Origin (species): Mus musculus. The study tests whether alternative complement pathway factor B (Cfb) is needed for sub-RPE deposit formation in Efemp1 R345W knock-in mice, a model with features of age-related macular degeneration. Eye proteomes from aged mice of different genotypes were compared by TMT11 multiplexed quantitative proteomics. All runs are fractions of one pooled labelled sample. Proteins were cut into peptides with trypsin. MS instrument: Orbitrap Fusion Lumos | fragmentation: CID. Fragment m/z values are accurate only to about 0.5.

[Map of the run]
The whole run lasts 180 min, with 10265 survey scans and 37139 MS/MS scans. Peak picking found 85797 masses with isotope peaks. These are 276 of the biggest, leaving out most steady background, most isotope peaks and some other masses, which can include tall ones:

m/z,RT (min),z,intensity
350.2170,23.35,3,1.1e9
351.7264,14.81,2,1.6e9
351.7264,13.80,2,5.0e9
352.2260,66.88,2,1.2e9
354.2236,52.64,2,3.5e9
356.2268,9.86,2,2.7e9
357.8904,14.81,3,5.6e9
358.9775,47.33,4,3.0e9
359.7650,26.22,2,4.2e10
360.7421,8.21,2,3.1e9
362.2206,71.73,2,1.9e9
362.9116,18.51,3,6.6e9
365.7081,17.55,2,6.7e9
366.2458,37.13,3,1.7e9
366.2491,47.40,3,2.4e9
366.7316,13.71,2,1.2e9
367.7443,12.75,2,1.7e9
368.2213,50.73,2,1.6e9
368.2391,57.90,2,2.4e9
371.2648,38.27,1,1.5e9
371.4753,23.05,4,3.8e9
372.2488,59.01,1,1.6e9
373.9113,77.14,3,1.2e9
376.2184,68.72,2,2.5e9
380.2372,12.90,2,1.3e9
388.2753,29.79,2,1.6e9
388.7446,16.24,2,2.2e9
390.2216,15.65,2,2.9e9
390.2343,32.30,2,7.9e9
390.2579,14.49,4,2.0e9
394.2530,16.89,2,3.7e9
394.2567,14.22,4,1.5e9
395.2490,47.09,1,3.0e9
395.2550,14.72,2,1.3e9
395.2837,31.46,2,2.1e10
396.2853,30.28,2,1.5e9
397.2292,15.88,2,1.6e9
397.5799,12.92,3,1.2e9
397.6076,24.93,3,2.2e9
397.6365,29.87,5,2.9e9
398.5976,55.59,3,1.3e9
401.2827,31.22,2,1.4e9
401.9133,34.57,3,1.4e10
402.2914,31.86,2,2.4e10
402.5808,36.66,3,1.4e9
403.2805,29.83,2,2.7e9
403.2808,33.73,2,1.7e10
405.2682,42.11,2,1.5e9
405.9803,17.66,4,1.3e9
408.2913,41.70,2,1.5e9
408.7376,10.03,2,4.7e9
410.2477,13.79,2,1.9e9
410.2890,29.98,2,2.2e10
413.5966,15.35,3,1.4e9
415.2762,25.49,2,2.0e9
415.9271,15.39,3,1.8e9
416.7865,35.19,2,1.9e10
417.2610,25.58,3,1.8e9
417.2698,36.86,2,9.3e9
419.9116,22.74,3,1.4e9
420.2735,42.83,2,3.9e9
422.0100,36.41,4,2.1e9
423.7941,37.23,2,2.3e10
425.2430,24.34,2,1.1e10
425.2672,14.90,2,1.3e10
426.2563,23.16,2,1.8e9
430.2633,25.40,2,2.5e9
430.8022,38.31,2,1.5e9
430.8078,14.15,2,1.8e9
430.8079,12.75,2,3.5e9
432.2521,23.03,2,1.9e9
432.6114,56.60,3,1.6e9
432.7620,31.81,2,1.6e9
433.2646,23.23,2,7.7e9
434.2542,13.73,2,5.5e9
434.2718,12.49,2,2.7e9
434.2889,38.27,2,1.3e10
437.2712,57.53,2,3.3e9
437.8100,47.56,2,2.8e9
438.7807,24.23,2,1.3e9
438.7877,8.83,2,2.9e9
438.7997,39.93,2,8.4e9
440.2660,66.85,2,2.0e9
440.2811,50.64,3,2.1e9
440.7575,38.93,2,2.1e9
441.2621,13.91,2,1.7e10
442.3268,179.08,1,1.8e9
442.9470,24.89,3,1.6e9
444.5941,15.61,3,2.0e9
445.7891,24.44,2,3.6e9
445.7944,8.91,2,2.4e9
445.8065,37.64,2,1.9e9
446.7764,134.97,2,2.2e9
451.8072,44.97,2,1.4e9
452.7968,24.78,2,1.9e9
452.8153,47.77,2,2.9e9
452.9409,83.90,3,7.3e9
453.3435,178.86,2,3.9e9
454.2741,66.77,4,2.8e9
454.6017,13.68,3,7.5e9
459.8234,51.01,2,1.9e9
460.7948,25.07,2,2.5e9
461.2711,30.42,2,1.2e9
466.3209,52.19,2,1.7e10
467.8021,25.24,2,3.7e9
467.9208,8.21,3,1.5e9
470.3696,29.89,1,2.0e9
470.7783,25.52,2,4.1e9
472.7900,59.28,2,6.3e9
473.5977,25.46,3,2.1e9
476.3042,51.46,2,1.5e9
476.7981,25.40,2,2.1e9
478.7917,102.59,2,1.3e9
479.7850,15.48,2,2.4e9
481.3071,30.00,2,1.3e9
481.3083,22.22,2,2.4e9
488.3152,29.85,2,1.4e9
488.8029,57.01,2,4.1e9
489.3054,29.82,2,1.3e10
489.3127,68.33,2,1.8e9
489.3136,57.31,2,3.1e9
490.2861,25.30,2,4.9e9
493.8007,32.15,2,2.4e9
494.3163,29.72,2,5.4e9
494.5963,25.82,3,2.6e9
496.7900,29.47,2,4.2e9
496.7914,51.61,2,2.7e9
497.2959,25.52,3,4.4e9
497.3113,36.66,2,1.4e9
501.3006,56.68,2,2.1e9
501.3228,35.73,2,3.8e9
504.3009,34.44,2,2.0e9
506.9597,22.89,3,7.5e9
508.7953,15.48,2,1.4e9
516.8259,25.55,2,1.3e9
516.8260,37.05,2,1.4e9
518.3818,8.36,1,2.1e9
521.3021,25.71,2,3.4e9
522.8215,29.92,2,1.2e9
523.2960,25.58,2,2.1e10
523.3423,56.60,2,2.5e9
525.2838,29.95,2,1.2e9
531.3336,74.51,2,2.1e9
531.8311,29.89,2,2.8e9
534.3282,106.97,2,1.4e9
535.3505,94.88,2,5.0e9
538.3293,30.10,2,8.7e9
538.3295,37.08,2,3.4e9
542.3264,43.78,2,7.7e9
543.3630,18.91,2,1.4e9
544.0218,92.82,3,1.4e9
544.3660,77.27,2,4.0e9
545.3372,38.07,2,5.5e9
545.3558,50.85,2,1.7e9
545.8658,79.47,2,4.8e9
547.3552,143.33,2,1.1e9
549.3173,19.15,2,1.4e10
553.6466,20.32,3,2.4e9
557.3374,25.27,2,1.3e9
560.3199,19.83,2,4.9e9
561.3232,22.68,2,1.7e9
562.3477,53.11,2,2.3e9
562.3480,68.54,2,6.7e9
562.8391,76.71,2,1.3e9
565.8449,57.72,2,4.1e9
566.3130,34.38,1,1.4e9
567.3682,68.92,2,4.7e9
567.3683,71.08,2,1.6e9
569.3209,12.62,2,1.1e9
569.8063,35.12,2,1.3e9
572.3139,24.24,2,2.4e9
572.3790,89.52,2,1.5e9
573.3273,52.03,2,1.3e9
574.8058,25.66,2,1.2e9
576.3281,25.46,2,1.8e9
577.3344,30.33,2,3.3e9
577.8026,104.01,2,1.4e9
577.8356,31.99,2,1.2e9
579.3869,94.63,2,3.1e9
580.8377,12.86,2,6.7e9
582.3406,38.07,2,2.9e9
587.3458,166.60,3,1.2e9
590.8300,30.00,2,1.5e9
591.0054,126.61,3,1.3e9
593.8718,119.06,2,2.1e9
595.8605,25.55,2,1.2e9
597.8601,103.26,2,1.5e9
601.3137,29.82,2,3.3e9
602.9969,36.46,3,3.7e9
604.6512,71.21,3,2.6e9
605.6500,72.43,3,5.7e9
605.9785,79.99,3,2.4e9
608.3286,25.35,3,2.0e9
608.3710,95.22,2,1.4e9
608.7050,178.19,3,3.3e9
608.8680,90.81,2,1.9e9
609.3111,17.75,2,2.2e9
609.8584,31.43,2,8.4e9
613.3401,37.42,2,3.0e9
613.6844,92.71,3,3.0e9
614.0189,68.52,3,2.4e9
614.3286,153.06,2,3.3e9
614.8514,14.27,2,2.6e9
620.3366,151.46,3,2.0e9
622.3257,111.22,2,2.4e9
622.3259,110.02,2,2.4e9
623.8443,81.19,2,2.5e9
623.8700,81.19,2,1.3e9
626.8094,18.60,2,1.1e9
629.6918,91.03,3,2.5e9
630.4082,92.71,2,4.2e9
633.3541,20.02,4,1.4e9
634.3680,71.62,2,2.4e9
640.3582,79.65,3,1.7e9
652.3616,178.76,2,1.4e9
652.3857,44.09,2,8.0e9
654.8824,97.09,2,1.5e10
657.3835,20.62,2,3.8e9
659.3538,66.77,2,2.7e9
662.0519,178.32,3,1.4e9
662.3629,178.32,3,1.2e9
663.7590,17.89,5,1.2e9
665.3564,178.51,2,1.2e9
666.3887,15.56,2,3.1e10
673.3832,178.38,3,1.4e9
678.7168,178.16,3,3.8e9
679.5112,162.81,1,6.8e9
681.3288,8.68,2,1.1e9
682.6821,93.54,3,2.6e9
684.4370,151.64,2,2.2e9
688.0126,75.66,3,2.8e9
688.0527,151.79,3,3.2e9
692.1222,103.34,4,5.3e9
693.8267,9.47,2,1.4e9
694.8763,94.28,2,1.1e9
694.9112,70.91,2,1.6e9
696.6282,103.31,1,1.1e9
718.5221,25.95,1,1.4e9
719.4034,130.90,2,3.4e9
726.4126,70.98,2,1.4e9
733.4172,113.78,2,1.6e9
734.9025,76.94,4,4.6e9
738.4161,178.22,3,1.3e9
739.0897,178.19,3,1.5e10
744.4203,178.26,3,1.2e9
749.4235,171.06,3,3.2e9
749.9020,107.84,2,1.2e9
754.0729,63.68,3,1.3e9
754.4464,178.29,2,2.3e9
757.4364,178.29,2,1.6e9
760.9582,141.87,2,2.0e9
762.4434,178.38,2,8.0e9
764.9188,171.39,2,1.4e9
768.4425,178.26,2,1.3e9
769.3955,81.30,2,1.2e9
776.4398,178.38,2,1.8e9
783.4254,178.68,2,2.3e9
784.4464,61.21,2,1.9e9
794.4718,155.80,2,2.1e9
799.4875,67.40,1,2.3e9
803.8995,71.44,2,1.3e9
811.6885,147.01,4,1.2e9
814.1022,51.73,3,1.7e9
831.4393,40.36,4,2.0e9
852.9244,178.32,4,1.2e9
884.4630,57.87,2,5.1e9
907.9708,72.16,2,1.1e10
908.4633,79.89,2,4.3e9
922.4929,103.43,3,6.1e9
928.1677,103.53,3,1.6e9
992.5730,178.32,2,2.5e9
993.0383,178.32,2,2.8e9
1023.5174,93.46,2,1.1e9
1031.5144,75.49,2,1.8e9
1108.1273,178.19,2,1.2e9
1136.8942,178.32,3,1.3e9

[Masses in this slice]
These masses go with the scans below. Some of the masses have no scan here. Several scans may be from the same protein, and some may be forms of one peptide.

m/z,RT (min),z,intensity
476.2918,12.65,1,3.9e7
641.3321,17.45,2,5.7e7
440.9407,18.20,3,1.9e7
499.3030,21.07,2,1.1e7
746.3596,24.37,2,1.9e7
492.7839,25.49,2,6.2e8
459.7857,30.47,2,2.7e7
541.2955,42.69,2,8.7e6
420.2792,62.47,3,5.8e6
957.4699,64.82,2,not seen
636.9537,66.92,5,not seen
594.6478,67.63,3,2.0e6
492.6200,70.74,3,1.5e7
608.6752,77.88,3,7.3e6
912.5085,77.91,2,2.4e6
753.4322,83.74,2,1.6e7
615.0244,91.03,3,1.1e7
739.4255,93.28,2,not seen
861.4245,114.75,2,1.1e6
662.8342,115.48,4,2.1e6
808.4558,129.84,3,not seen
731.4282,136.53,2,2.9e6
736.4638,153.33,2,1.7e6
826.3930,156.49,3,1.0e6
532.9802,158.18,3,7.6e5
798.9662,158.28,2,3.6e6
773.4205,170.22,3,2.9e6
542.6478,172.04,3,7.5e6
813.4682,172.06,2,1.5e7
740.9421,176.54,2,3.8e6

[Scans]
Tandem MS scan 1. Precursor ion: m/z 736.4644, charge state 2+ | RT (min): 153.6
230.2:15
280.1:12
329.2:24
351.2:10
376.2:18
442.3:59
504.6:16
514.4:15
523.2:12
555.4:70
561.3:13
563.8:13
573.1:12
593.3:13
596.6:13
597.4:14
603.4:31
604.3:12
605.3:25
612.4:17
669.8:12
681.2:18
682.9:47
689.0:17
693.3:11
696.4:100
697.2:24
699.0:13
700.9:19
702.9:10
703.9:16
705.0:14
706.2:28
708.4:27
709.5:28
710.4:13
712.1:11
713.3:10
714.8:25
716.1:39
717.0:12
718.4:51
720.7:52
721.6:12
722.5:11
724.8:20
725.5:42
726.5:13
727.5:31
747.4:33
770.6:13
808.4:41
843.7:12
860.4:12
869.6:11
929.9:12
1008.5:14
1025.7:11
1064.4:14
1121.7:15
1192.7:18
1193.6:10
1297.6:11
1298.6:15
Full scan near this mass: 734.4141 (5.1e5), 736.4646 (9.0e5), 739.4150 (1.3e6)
Best hit: no confident match

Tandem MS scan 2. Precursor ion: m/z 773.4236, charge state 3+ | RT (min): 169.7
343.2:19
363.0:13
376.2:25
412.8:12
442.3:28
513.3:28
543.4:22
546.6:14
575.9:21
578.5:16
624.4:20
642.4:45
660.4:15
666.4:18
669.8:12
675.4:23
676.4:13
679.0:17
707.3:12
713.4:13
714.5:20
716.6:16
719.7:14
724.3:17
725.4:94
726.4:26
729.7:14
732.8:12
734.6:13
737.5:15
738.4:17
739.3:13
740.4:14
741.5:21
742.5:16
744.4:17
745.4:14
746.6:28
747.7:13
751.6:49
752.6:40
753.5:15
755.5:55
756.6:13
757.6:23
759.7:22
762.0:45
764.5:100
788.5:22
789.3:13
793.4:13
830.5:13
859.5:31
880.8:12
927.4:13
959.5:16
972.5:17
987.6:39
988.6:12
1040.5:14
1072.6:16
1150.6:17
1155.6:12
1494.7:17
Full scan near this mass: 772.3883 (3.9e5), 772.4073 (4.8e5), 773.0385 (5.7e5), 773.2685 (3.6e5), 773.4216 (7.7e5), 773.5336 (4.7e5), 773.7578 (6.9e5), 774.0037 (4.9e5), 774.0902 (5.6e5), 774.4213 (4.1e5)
Best hit: [TMT6plex]-VFQALAQYQTDVPDHK[TMT6plex] [99%]
Source protein: Complement C3 (C3, P01027)
What each peak is:
- y1, 376.2
- y5^2, 412.8
- y2, 513.3
- b8^2 or y8-H2O^2, 575.9
- y9^2, 666.4
- b4, 675.4
- b4 isotope, 676.4
- y4-H2O, 707.3
- y4, 725.4
- y4 isotope, 726.4
- b5, 788.5
- b5 isotope, 789.3
- b6, 859.5
- a7, 959.5
- b15^2, 972.5
- b7, 987.6
- b7 isotope, 988.6
- y7, 1040.5
- b8 or y8-H2O, 1150.6
- b11, 1494.7

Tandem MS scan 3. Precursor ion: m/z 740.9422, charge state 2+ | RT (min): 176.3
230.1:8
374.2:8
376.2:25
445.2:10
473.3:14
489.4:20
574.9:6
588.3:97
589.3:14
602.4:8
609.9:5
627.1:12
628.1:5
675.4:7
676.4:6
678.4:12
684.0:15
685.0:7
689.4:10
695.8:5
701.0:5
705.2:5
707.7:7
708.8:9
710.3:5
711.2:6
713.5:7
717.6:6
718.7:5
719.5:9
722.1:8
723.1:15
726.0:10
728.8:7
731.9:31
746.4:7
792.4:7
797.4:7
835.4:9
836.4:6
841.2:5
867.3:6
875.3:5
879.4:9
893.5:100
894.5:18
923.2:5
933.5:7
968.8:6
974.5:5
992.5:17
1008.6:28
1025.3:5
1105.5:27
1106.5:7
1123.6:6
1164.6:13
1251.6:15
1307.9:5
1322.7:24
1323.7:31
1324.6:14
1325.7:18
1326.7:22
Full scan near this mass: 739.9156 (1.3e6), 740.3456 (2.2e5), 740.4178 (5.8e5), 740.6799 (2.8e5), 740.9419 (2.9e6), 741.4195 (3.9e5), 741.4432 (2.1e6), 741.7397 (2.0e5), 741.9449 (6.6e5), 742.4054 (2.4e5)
Best hit: [TMT6plex]-SGVDFGSLLK[TMT6plex] [99%]
Source protein: ATP-binding cassette sub-family C member 4 (Abcc4, E9Q236)
What each peak is:
- b2, 374.2
- y1, 376.2
- a3, 445.2
- b3, 473.3
- y2, 489.4
- b4, 588.3
- b4 isotope, 589.3
- y3, 602.4
- y4, 689.4
- prec-H2O^2, 731.9
- y5, 746.4
- b6, 792.4
- b7, 879.4
- y6, 893.5
- y6 isotope, 894.5
- b8-H2O, 974.5
- b8, 992.5
- y7, 1008.6
- b9, 1105.5
- b9 isotope, 1106.5
- y9, 1164.6

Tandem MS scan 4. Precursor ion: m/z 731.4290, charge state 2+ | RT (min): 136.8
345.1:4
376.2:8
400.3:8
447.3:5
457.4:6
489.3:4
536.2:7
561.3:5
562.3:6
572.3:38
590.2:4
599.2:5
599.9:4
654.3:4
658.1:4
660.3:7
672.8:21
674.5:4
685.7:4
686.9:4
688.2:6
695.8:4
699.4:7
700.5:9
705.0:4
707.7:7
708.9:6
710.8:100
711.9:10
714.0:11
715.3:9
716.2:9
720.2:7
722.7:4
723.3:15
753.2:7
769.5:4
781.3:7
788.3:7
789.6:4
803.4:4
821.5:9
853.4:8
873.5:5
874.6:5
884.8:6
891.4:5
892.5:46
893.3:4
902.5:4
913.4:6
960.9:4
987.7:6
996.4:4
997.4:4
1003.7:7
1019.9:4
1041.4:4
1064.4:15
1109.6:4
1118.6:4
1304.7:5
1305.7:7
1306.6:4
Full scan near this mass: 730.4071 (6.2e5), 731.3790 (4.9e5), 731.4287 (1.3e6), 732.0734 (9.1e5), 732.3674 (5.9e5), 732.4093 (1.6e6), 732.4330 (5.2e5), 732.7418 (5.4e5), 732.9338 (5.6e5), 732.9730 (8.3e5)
Best hit: [TMT6plex]-DMLAQLNAK[TMT6plex] [90%]
Source protein: Utrophin (Utrn, E9Q6R7)
What each peak is:
- b1, 345.1
- y1, 376.2
- y2, 447.3
- b4, 660.3
- y4, 674.5
- prec-NH3^2, 723.3
- b5, 788.3

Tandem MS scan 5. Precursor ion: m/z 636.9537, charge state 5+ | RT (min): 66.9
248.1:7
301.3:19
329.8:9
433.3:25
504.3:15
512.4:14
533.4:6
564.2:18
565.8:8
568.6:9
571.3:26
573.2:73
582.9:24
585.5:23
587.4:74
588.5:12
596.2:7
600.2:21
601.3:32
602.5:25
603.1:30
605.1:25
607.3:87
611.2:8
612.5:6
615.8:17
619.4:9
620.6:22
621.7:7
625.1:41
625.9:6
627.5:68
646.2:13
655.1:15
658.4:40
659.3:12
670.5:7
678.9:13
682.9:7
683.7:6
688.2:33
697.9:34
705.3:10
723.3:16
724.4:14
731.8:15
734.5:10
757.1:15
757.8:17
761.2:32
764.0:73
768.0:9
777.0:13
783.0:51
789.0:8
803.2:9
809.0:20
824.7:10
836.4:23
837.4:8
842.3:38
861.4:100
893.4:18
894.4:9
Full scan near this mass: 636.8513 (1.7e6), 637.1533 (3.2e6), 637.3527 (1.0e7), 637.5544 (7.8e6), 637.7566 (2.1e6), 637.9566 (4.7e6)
Best hit: no reliable match

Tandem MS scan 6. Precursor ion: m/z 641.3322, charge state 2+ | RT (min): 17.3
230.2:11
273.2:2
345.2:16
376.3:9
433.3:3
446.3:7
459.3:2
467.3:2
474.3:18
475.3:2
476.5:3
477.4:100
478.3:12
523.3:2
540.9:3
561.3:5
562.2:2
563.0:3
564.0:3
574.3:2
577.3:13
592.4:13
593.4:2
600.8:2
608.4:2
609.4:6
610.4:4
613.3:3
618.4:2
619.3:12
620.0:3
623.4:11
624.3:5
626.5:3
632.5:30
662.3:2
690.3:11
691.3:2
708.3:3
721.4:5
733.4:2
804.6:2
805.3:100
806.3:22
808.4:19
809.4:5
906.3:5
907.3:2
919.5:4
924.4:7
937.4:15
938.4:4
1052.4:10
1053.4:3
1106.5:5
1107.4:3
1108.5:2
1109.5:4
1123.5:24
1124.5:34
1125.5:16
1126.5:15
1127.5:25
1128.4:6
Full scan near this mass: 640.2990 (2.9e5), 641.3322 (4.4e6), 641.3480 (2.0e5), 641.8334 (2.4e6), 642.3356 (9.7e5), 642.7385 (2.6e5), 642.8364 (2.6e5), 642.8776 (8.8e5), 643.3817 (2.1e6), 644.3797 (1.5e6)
Best hit: [TMT6plex]-DESEDTK[TMT6plex] [99%]
Source protein: Neurofilament light polypeptide (Nefl, P08551)
What each peak is:
- b1, 345.2
- y1, 376.3
- a2, 446.3
- y2-H2O, 459.3
- b2, 474.3
- b2 isotope, 475.3
- y2, 477.4
- y2 isotope, 478.3
- b3, 561.3
- b3 isotope, 562.2
- y3, 592.4
- y3 isotope, 593.4
- prec-H2O^2, 632.5
- a4, 662.3
- b4, 690.3
- b4 isotope, 691.3
- y4, 721.4
- b5, 805.3
- b5 isotope, 806.3
- y5, 808.4
- y5 isotope, 809.4
- b6, 906.3
- b6 isotope, 907.3
- y6-H2O, 919.5
- y6, 937.4
- y6 isotope, 938.4

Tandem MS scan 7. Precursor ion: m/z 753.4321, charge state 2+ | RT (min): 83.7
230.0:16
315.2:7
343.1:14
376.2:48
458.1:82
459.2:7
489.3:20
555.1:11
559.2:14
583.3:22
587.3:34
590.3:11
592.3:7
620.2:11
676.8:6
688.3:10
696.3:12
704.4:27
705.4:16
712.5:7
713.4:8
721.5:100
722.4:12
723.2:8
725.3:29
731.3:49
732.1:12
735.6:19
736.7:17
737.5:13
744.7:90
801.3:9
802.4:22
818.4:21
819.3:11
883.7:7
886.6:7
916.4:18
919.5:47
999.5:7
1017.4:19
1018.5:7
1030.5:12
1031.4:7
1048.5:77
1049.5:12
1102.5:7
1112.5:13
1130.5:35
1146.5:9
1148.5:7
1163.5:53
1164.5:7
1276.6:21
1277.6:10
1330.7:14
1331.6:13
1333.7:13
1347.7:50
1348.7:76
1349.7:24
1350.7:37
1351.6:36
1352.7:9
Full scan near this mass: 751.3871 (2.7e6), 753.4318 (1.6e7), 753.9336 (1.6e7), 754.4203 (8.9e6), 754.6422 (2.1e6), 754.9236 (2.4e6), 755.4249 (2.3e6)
Best hit: [TMT6plex]-LDETNNTLK[TMT6plex] [99%]
Source protein: Isoform 5 of Dystonin (Dst, Q91ZU6-5)
What each peak is:
- a1, 315.2
- b1, 343.1
- y1, 376.2
- b2, 458.1
- b2 isotope, 459.2
- y2, 489.3
- a3, 559.2
- b3, 587.3
- y3, 590.3
- b4, 688.3
- y4, 704.4
- y4 isotope, 705.4
- prec-H2O^2, 744.7
- b5, 802.4
- y5, 818.4
- y5 isotope, 819.3
- b6, 916.4
- y6, 919.5
- b7-H2O, 999.5
- b7, 1017.4
- b7 isotope, 1018.5
- y7-H2O, 1030.5
- y7, 1048.5
- y7 isotope, 1049.5
- a8, 1102.5
- b8-H2O, 1112.5
- b8, 1130.5
- y8-NH3, 1146.5
- y8, 1163.5
- y8 isotope, 1164.5

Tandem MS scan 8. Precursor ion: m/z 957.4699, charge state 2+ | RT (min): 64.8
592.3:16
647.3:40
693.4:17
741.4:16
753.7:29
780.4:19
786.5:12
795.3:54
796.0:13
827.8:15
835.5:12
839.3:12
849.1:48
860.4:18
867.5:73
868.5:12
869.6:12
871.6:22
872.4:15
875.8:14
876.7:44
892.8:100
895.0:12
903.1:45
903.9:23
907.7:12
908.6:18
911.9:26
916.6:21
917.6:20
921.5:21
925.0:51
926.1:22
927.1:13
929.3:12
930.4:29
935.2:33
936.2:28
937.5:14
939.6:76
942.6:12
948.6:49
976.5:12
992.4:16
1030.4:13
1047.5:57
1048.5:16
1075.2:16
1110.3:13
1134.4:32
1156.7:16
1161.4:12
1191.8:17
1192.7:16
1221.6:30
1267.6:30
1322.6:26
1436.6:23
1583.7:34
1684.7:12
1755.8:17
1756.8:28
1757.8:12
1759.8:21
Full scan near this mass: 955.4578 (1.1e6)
Best hit: [TMT6plex]-TFNTSSPSSEGSLSQR [85%]
Source protein: RAF proto-oncogene serine/threonine-protein kinase (Raf1, Q99N57)
What each peak is:
- b3, 592.3
- y6, 647.3
- b4, 693.4
- b5, 780.4
- b6, 867.5
- b6 isotope, 868.5
- prec-H2O^2, 948.6
- y10, 1047.5
- y10 isotope, 1048.5
- y11, 1134.4
- y12, 1221.6
- b10, 1267.6
- y13, 1322.6
- y14, 1436.6
- y15, 1583.7

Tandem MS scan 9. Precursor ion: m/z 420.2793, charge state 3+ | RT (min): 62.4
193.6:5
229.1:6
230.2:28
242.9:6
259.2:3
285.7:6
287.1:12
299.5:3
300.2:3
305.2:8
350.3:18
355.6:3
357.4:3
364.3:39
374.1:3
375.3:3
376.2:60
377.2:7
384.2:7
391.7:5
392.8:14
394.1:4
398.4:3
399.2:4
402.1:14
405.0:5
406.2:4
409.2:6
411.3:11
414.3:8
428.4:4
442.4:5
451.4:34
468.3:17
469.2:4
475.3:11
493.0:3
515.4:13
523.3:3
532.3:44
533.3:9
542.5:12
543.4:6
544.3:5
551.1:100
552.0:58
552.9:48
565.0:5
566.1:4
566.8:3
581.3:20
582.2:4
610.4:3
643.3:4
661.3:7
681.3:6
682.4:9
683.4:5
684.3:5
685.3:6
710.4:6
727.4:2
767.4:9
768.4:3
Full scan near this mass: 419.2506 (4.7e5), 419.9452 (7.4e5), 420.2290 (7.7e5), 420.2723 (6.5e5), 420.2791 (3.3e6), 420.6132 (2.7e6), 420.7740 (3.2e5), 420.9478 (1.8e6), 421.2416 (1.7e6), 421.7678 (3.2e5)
Best hit: [TMT6plex]-RVLEGVK[TMT6plex] [99%]
Source protein: Utrophin (Utrn, E9Q6R7)
What each peak is:
- b4^2, 364.3
- y1, 376.2
- y1 isotope, 377.2
- b5^2, 392.8
- b2-NH3, 468.3
- b2-NH3 isotope, 469.2
- y2, 475.3
- y3-NH3, 515.4
- y3, 532.3
- y3 isotope, 533.3
- b3-NH3, 581.3
- b3-NH3 isotope, 582.2
- y4, 661.3
- b4, 727.4
- b5-NH3, 767.4
- b5-NH3 isotope, 768.4

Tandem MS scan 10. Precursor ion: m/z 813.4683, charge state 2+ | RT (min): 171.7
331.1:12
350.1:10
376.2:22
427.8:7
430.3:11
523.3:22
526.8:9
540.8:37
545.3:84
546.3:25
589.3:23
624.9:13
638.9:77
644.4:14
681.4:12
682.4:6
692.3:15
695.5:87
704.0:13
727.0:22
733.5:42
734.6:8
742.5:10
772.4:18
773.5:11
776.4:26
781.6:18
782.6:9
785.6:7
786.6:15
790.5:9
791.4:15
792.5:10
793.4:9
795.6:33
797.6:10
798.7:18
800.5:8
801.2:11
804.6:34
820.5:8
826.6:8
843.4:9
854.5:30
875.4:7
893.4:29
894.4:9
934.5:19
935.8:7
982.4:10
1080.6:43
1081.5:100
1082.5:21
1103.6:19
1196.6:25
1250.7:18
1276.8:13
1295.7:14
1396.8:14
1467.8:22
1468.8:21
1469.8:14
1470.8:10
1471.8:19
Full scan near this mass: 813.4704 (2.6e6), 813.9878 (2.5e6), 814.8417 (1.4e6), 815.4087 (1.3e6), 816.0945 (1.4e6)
Best hit: [TMT6plex]-TVDFNSPIFK[TMT6plex] [99%]
Source protein: Mucin-4 (Muc4, Q8JZM8)
What each peak is:
- b1, 331.1
- y1, 376.2
- b2, 430.3
- y2, 523.3
- b3, 545.3
- b3 isotope, 546.3
- b4, 692.3
- y4, 733.5
- y4 isotope, 734.6
- prec-H2O^2, 804.6
- y5, 820.5
- b6-H2O, 875.4
- b6, 893.4
- b6 isotope, 894.4
- y6, 934.5
- y7, 1081.5
- y7 isotope, 1082.5
- b8, 1103.6
- y8, 1196.6
- b9, 1250.7
- y9, 1295.7

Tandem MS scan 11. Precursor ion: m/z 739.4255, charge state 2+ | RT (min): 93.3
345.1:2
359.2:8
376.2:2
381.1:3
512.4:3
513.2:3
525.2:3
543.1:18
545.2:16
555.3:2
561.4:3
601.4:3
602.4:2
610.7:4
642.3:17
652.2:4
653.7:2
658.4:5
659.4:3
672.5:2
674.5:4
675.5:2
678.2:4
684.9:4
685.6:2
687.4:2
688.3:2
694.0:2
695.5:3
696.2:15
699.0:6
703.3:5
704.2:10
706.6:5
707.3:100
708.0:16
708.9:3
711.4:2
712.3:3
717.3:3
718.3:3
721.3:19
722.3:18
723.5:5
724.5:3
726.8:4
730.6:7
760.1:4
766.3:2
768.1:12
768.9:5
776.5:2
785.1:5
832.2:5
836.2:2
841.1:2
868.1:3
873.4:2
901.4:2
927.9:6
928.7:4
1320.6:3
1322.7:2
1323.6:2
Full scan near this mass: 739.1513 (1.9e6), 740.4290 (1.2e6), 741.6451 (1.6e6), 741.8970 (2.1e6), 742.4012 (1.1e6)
Relative to scan 4, the neutral mass is about 15.99 Da heavier. Recurring here: scan 4's b1, y1 and y4.
Best hit: [TMT6plex]-DM[Oxidation]LAQLNAK[TMT6plex] [75%]
Source protein: Utrophin (Utrn, E9Q6R7), if the peptide is right
What each peak is:
- b1, 345.1
- y1-NH3, 359.2
- y1, 376.2
- y3, 561.4
- b4-H2O, 658.4
- b4-H2O isotope, 659.4
- y4, 674.5
- y4 isotope, 675.5

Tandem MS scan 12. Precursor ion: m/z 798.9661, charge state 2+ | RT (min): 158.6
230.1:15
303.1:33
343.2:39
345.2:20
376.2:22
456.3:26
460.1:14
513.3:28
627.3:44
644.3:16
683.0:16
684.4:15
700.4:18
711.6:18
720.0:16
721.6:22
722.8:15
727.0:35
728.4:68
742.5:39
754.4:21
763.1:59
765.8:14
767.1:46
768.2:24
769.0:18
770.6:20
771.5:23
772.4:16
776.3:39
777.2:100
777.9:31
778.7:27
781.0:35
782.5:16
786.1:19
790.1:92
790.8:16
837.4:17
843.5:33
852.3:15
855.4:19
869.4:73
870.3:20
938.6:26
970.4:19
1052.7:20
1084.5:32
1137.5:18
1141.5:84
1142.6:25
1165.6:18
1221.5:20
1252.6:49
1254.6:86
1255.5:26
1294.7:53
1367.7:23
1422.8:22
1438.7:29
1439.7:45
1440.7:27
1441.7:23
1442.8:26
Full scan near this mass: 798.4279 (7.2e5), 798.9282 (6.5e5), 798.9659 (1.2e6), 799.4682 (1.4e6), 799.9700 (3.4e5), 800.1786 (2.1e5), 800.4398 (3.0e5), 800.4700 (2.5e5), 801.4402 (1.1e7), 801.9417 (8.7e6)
Best hit: [TMT6plex]-LLGNTPLNLEQR [99%]
Source protein: Adhesion G protein-coupled receptor E5 (Adgre5, Q9Z0M6)
What each peak is:
- y2, 303.1
- b1, 343.2
- b2, 456.3
- b3, 513.3
- b4, 627.3
- a5, 700.4
- b5, 728.4
- y6, 772.4
- prec-H2O^2, 790.1
- y7, 869.4
- y7 isotope, 870.3
- b7, 938.6
- y8, 970.4
- b8, 1052.7
- y9, 1084.5
- y10, 1141.5
- y10 isotope, 1142.6
- b9, 1165.6
- y11, 1254.6
- y11 isotope, 1255.5
- b10, 1294.7
- b11, 1422.8

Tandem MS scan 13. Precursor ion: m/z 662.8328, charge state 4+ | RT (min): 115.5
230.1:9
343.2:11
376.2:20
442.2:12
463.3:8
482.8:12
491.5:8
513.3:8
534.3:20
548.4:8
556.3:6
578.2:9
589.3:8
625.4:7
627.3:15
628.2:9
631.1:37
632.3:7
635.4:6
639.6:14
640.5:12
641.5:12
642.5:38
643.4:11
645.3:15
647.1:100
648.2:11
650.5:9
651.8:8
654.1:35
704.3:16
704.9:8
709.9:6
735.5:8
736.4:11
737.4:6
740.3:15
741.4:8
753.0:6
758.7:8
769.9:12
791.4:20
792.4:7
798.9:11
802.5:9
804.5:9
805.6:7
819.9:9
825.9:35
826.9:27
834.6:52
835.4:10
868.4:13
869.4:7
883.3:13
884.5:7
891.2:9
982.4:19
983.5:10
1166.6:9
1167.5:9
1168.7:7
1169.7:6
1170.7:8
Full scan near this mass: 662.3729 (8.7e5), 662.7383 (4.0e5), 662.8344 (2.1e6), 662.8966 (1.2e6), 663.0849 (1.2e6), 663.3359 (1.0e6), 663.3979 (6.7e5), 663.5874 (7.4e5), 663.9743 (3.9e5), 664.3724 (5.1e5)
Best hit: [TMT6plex]-K[TMT6plex]M[Dioxidation]EGDLNEMEIQLNHSNR [80%]
Source protein: Myosin-1 (Myh1, Q5SX40) (or a close relative), if the peptide is right
What each peak is:
- y3, 376.2
- y8^2, 491.5
- y4, 513.3
- y5, 627.3
- b8^2, 704.3
- y6, 740.3
- y6 isotope, 741.4
- b9^2, 769.9
- b10^2, 834.6
- y7, 868.4
- y7 isotope, 869.4
- b11^2, 891.2

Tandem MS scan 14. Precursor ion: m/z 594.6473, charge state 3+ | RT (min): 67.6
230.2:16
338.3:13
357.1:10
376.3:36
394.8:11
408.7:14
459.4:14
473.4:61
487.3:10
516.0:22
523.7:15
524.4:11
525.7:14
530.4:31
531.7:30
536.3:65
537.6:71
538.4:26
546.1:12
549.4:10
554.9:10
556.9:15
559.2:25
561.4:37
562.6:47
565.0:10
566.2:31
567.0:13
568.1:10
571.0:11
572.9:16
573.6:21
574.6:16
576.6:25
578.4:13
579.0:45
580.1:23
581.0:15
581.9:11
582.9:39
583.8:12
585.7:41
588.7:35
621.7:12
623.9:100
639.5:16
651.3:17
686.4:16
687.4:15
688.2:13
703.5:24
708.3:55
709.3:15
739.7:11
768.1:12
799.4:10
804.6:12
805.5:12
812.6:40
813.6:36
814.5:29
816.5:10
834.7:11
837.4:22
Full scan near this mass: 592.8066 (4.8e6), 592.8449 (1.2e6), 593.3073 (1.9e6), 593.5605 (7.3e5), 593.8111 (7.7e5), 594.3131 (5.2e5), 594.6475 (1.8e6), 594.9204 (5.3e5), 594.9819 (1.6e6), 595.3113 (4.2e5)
Best hit: [TMT6plex]-RMSVIEEGDC[Carbamidomethyl]K[TMT6plex] [99%]
Source protein: Glycogen phosphorylase, brain form (Pygb, Q8CI94)
What each peak is:
- y1, 376.3
- b5^2, 408.7
- b6^2, 473.4
- y2, 536.3
- b7^2, 537.6
- b8^2, 566.2
- prec-H2O^3, 588.7
- b9^2, 623.9
- y3, 651.3
- b4-NH3, 686.4
- y4, 708.3
- y4 isotope, 709.3
- b5, 816.5
- y5, 837.4

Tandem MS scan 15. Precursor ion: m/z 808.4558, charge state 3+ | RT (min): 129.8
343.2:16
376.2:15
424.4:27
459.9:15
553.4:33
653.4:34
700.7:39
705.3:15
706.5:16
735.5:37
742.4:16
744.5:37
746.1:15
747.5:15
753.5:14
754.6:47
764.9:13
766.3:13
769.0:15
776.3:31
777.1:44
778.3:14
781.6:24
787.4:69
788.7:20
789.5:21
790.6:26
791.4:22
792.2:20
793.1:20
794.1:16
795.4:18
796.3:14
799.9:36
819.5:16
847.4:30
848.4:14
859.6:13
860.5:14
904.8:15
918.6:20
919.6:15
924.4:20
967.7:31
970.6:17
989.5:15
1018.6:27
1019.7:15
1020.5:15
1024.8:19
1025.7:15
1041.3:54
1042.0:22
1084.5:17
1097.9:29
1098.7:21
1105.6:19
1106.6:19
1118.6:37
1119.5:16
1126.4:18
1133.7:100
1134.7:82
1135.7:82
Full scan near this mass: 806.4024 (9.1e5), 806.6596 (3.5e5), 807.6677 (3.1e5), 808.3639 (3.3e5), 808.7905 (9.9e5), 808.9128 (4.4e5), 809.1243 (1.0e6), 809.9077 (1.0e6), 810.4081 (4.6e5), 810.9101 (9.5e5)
Best hit: [TMT6plex]-LFSGAAAAAEAESGGGGGK[TMT6plex]K[TMT6plex] [99%]
Source protein: Myosin-1 (Myh1, Q5SX40)
What each peak is:
- b1, 343.2
- y1, 376.2
- y4^2 or b7^2, 424.4
- y8^2, 553.4
- y10^2, 653.4
- b5, 705.3
- y12^2, 753.5
- b6, 776.3
- y3, 790.6
- a7, 819.5
- b7, 847.4
- b7 isotope, 848.4
- y15^2, 860.5
- b8, 918.6
- y17^2, 924.4
- y18^2, 967.7
- b9, 989.5
- y7, 1018.6
- y7 isotope, 1019.7
- b19^2, 1024.8
- y19^2, 1041.3
- y8, 1105.6
- b10, 1118.6
- b10 isotope, 1119.5

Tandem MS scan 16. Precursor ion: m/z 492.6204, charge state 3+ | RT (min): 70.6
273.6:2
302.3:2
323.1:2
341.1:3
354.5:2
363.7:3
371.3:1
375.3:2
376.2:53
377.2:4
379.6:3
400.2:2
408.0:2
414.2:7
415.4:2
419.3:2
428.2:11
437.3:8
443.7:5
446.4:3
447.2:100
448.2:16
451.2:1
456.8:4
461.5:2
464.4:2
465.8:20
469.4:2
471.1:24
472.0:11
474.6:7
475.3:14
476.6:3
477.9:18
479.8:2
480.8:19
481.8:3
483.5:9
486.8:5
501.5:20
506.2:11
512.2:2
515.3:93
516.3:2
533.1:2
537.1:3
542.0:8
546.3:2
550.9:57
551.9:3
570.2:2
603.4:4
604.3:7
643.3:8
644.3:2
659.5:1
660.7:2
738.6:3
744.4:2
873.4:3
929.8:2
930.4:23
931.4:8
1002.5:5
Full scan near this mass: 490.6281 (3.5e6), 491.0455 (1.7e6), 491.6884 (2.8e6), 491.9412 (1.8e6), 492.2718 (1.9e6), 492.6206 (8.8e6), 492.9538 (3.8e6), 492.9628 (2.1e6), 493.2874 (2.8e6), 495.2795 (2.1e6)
Best hit: [TMT6plex]-ALTQDDGVAK[TMT6plex] [99%]
Source protein: Complement C3 (C3, P01027)
What each peak is:
- y1, 376.2
- y1 isotope, 377.2
- b2, 414.2
- b2 isotope, 415.4
- b6-H2O^2, 428.2
- b6^2, 437.3
- y2, 447.2
- y2 isotope, 448.2
- b7-H2O^2, 456.8
- b7^2, 465.8
- b8-H2O^2, 506.2
- b3 or b8^2, 515.3
- b9^2, 550.9
- y4, 603.4
- b4, 643.3
- b4 isotope, 644.3
- b6, 873.4
- b7, 930.4
- b7 isotope, 931.4

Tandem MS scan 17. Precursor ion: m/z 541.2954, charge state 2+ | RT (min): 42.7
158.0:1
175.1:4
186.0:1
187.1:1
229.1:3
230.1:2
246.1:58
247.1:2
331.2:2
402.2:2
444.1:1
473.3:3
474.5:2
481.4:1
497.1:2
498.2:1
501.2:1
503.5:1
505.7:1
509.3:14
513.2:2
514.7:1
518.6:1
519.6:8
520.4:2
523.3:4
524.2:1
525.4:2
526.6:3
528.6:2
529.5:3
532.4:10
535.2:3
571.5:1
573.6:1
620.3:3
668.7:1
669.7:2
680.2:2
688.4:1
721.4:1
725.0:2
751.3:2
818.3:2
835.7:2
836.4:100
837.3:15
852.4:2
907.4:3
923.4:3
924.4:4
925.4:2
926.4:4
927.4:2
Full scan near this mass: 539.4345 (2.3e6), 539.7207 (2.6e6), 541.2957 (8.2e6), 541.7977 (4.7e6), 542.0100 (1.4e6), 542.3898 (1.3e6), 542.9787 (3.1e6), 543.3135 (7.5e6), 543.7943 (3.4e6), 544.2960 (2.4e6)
Best hit: [TMT6plex]-TAAFTDAR [99%]
Source protein: ATP-binding cassette sub-family C member 4 (Abcc4, E9Q236)
What each peak is:
- y1, 175.1
- y2-NH3, 229.1
- y2, 246.1
- b1, 331.2
- b2, 402.2
- b3, 473.3
- prec-H2O^2, 532.4
- b4, 620.3
- b6-H2O, 818.3
- b6, 836.4
- b6 isotope, 837.3
- b7, 907.4

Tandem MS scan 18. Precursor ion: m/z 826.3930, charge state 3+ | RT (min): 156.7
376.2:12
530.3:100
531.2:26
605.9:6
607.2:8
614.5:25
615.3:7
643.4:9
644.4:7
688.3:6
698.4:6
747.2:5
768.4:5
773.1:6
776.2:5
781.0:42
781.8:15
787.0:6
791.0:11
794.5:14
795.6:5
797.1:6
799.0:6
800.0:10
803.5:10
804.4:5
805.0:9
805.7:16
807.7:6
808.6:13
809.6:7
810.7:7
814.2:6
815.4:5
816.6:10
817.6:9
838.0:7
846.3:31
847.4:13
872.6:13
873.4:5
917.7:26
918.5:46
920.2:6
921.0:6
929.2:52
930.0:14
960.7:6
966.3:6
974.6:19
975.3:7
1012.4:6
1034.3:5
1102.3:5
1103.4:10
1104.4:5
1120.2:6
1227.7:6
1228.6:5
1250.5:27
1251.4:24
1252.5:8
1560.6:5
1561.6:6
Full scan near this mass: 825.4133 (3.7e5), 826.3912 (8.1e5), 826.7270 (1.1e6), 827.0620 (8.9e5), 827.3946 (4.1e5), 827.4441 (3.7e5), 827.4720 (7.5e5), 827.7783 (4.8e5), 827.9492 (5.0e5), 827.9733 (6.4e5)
Best hit: [TMT6plex]-DPC[Carbamidomethyl]DEPC[Carbamidomethyl]FPNVNC[Carbamidomethyl]IPGK[TMT6plex] [99%]
Source protein: Mucin-4 (Muc4, Q8JZM8)
What each peak is:
- y1, 376.2
- y3, 530.3
- y3 isotope, 531.2
- y9^2, 614.5
- y4, 643.4
- b11^2, 781.0
- y5, 803.5
- y5 isotope, 804.4
- y12^2, 816.6
- b12^2, 838.0
- b5, 846.3
- b5 isotope, 847.4
- y6 or b13^2, 917.7
- b14^2, 974.6
- b7, 1103.4
- b7 isotope, 1104.4
- y9, 1227.7
- y9 isotope, 1228.6
- b8, 1250.5
- b8 isotope, 1251.4
- b11, 1560.6
- b11 isotope, 1561.6

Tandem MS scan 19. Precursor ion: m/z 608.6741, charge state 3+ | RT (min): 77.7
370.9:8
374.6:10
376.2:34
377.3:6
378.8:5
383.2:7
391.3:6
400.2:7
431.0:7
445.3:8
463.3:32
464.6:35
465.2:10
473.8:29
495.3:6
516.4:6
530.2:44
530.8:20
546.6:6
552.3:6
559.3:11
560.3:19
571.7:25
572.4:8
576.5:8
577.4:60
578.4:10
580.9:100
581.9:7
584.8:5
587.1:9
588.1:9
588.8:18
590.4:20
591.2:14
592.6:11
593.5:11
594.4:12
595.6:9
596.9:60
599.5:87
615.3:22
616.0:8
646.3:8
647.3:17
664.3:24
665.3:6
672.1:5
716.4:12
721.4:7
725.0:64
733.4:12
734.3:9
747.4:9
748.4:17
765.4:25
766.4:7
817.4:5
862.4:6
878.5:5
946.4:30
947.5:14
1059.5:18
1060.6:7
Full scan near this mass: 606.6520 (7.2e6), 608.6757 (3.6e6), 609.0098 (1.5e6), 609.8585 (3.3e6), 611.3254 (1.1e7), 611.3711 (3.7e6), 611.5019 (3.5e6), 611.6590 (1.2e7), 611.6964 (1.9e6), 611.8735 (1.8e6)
Best hit: [TMT6plex]-GQTVTTEITSNSK[TMT6plex] [99%]
Source protein: Mucin-4 (Muc4, Q8JZM8)
What each peak is:
- y1, 376.2
- y1 isotope, 377.3
- y5^2, 383.2
- b6-H2O^2, 400.2
- y2-H2O, 445.3
- y2, 463.3
- b7-H2O^2, 464.6
- b7^2, 473.8
- y7-H2O^2, 495.3
- b3, 516.4
- b8^2, 530.2
- y3-H2O, 559.3
- y3-NH3, 560.3
- y3, 577.4
- y3 isotope, 578.4
- b9^2, 580.9
- b4, 615.3
- y4-NH3, 647.3
- y4, 664.3
- y4 isotope, 665.3
- b5, 716.4
- b12^2, 725.0
- y5-H2O, 747.4
- y5-NH3, 748.4
- y5, 765.4
- y5 isotope, 766.4
- b6, 817.4
- y6, 878.5
- b7, 946.4
- b7 isotope, 947.5
- b8, 1059.5
- b8 isotope, 1060.6

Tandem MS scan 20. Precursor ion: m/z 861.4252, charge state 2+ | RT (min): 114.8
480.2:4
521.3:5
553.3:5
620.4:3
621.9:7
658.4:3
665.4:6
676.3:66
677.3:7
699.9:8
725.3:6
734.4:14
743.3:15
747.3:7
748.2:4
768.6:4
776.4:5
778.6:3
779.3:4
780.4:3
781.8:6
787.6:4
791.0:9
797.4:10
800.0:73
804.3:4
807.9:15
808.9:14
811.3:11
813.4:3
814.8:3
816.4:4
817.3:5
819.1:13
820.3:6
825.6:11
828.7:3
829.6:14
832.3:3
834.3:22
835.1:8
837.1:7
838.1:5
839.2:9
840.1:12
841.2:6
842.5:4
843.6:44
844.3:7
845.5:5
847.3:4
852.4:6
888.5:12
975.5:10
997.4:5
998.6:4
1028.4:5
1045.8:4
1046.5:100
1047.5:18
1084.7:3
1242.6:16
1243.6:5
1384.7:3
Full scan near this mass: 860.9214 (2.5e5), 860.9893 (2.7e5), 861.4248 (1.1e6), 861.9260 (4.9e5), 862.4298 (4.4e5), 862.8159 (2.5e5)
Best hit: [TMT6plex]-SAYSSYSAPVSSSLS [90%]
Source protein: Neurofilament light polypeptide (Nefl, P08551)
What each peak is:
- y5, 480.2
- b4-H2O, 620.4
- y7-H2O, 658.4
- y7, 676.3
- y7 isotope, 677.3
- b5, 725.3
- y8, 747.3
- y9-H2O, 816.4
- y9, 834.3
- y9 isotope, 835.1
- prec-H2O^2, 852.4
- b6, 888.5
- b7, 975.5
- y10, 997.4
- b8-H2O, 1028.4
- b8, 1046.5
- b8 isotope, 1047.5
- b10, 1242.6
- b10 isotope, 1243.6

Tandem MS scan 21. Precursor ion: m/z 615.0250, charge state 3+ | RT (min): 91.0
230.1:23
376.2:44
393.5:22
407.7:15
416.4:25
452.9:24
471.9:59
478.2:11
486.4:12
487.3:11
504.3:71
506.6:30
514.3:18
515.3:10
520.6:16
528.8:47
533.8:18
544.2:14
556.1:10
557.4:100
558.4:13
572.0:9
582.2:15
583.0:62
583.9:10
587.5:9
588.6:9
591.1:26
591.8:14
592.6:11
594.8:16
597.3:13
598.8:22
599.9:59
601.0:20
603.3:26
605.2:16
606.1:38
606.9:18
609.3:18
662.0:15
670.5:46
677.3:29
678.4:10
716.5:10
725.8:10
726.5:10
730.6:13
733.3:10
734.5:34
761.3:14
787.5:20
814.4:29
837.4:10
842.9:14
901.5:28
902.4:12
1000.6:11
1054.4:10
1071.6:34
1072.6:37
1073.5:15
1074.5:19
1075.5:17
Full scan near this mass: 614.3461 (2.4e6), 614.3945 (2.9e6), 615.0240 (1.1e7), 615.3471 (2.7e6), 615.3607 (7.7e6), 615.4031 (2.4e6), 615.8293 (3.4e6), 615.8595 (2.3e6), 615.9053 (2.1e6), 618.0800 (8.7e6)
Best hit: [TMT6plex]-TFQAHQNGLLQK[TMT6plex] [99%]
Source protein: Thioredoxin reductase 3 (Txnrd3, Q99MD6)
What each peak is:
- y1, 376.2
- b5^2, 407.7
- b6^2, 471.9
- b2, 478.2
- y2, 504.3
- b7^2, 528.8
- b8^2, 557.4
- prec-H2O^3, 609.3
- b10^2, 670.5
- b4, 677.3
- b4 isotope, 678.4
- y4, 730.6
- b11^2, 734.5
- y5, 787.5
- b5, 814.4
- y6, 901.5
- y6 isotope, 902.4

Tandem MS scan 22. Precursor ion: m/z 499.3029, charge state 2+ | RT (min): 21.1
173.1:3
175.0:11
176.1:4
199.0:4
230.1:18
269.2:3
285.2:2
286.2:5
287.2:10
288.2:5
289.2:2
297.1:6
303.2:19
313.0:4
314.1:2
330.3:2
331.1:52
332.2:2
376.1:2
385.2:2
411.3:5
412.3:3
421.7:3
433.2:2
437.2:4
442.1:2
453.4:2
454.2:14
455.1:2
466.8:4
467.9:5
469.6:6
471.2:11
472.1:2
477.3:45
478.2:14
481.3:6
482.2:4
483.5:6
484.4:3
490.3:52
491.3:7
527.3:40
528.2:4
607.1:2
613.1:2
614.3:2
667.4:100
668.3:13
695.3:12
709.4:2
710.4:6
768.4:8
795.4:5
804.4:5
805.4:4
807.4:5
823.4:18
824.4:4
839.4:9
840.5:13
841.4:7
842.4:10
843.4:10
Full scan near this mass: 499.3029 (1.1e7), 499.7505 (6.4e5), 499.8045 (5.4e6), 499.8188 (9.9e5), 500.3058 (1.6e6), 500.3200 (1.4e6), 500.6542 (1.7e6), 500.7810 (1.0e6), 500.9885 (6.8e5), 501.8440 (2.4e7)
Best hit: [TMT6plex]-TPVPAQR [90%]
Source protein: RAF proto-oncogene serine/threonine-protein kinase (Raf1, Q99N57)
What each peak is:
- y1, 175.0
- y2-H2O, 285.2
- a1 or y2, 303.2
- b1, 331.1
- y4-NH3, 454.2
- y4-NH3 isotope, 455.1
- y4, 471.2
- y4 isotope, 472.1
- prec-H2O^2, 490.3
- b3, 527.3
- b3 isotope, 528.2
- y6, 667.4
- y6 isotope, 668.3
- b5, 695.3
- b6, 823.4
- b6 isotope, 824.4

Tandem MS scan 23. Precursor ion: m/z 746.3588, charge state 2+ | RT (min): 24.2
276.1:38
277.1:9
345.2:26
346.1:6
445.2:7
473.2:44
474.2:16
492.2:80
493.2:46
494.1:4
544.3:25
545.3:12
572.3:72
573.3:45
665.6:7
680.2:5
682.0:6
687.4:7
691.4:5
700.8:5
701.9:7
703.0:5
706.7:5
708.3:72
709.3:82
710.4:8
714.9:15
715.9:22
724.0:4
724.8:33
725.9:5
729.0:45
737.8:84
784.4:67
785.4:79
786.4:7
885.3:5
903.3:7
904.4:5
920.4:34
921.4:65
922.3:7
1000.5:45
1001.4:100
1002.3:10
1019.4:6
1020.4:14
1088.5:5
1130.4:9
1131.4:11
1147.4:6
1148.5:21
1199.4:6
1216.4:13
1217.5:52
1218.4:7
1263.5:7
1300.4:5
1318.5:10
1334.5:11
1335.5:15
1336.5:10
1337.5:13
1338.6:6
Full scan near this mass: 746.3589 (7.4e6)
Best hit: [TMT6plex]-DQVPDTDSETR [99%]
Source protein: Complement C3 (C3, P01027)
What each peak is:
- y2, 276.1
- b1, 345.2
- a2, 445.2
- b2, 473.2
- y4, 492.2
- a3, 544.3
- b3, 572.3
- y6-NH3, 691.4
- y6, 708.3
- b5, 784.4
- b6, 885.3
- y8-NH3, 903.3
- y8-NH3 isotope, 904.4
- y8, 920.4
- b7, 1000.5
- y9, 1019.4
- y10-NH3, 1130.4
- y10, 1147.4
- b9-NH3, 1199.4
- b9, 1216.4
- b10-NH3, 1300.4

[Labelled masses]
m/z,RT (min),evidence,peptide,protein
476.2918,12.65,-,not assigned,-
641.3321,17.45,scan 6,[TMT6plex]-DESEDTK[TMT6plex],Nefl
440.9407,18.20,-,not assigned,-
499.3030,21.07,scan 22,[TMT6plex]-TPVPAQR,Raf1
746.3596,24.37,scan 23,[TMT6plex]-DQVPDTDSETR,C3
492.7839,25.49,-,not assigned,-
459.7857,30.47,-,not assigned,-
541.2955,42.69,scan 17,[TMT6plex]-TAAFTDAR,Abcc4
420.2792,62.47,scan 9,[TMT6plex]-RVLEGVK[TMT6plex],Utrn
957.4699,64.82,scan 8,[TMT6plex]-TFNTSSPSSEGSLSQR,Raf1
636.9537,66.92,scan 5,not assigned,-
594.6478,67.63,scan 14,[TMT6plex]-RMSVIEEGDC[Carbamidomethyl]K[TMT6plex],Pygb
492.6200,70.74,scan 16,[TMT6plex]-ALTQDDGVAK[TMT6plex],C3
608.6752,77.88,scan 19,[TMT6plex]-GQTVTTEITSNSK[TMT6plex],Muc4
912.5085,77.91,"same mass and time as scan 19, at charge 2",[TMT6plex]-GQTVTTEITSNSK[TMT6plex],Muc4
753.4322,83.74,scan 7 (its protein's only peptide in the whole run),[TMT6plex]-LDETNNTLK[TMT6plex],Dst (rests on one peptide)
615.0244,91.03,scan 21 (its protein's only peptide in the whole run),[TMT6plex]-TFQAHQNGLLQK[TMT6plex],Txnrd3 (rests on one peptide)
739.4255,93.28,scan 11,[TMT6plex]-DM[Oxidation]LAQLNAK[TMT6plex] (uncertain),"Utrn, if the peptide is right"
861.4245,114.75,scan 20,[TMT6plex]-SAYSSYSAPVSSSLS,Nefl
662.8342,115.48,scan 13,[TMT6plex]-K[TMT6plex]M[Dioxidation]EGDLNEMEIQLNHSNR (uncertain),"Myh1 (or a close relative), if the peptide is right"
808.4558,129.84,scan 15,[TMT6plex]-LFSGAAAAAEAESGGGGGK[TMT6plex]K[TMT6plex],Myh1
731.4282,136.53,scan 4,[TMT6plex]-DMLAQLNAK[TMT6plex],Utrn
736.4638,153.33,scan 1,not assigned,-
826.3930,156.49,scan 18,[TMT6plex]-DPC[Carbamidomethyl]DEPC[Carbamidomethyl]FPNVNC[Carbamidomethyl]IPGK[TMT6plex],Muc4
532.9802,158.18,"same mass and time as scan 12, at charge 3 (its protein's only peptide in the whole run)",[TMT6plex]-LLGNTPLNLEQR,Adgre5 (rests on one peptide)
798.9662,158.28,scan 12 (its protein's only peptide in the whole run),[TMT6plex]-LLGNTPLNLEQR,Adgre5 (rests on one peptide)
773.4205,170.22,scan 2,[TMT6plex]-VFQALAQYQTDVPDHK[TMT6plex],C3
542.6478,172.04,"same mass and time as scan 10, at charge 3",[TMT6plex]-TVDFNSPIFK[TMT6plex],Muc4
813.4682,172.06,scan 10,[TMT6plex]-TVDFNSPIFK[TMT6plex],Muc4
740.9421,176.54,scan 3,[TMT6plex]-SGVDFGSLLK[TMT6plex],Abcc4

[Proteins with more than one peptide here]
- Scans 2, 16 and 23: 3 peptides of Complement C3 (C3, P01027). These scans cover residues 399-408, 969-979 and 1275-1290 of its 1663 residues.
- Scans 3 and 17: 2 peptides of ATP-binding cassette sub-family C member 4 (Abcc4, E9Q236). These scans cover residues 265-272 and 623-632 of its 1325 residues.
- Scans 4 and 9: 2 peptides of Utrophin (Utrn, E9Q6R7). These scans cover residues 1449-1455 and 1948-1956 of its 3430 residues. Scan 11 may belong here too.
- Scans 6 and 20: 2 peptides of Neurofilament light polypeptide (Nefl, P08551). These scans cover residues 38-52 and 501-507 of its 543 residues.
- Scans 8 and 22: 2 peptides of RAF proto-oncogene serine/threonine-protein kinase (Raf1, Q99N57). These scans cover residues 239-254 and 310-316 of its 648 residues.
- Scans 10, 18 and 19: 3 peptides of Mucin-4 (Muc4, Q8JZM8). These scans cover residues 2395-2404, 3024-3036 and 3133-3149 of its 3470 residues.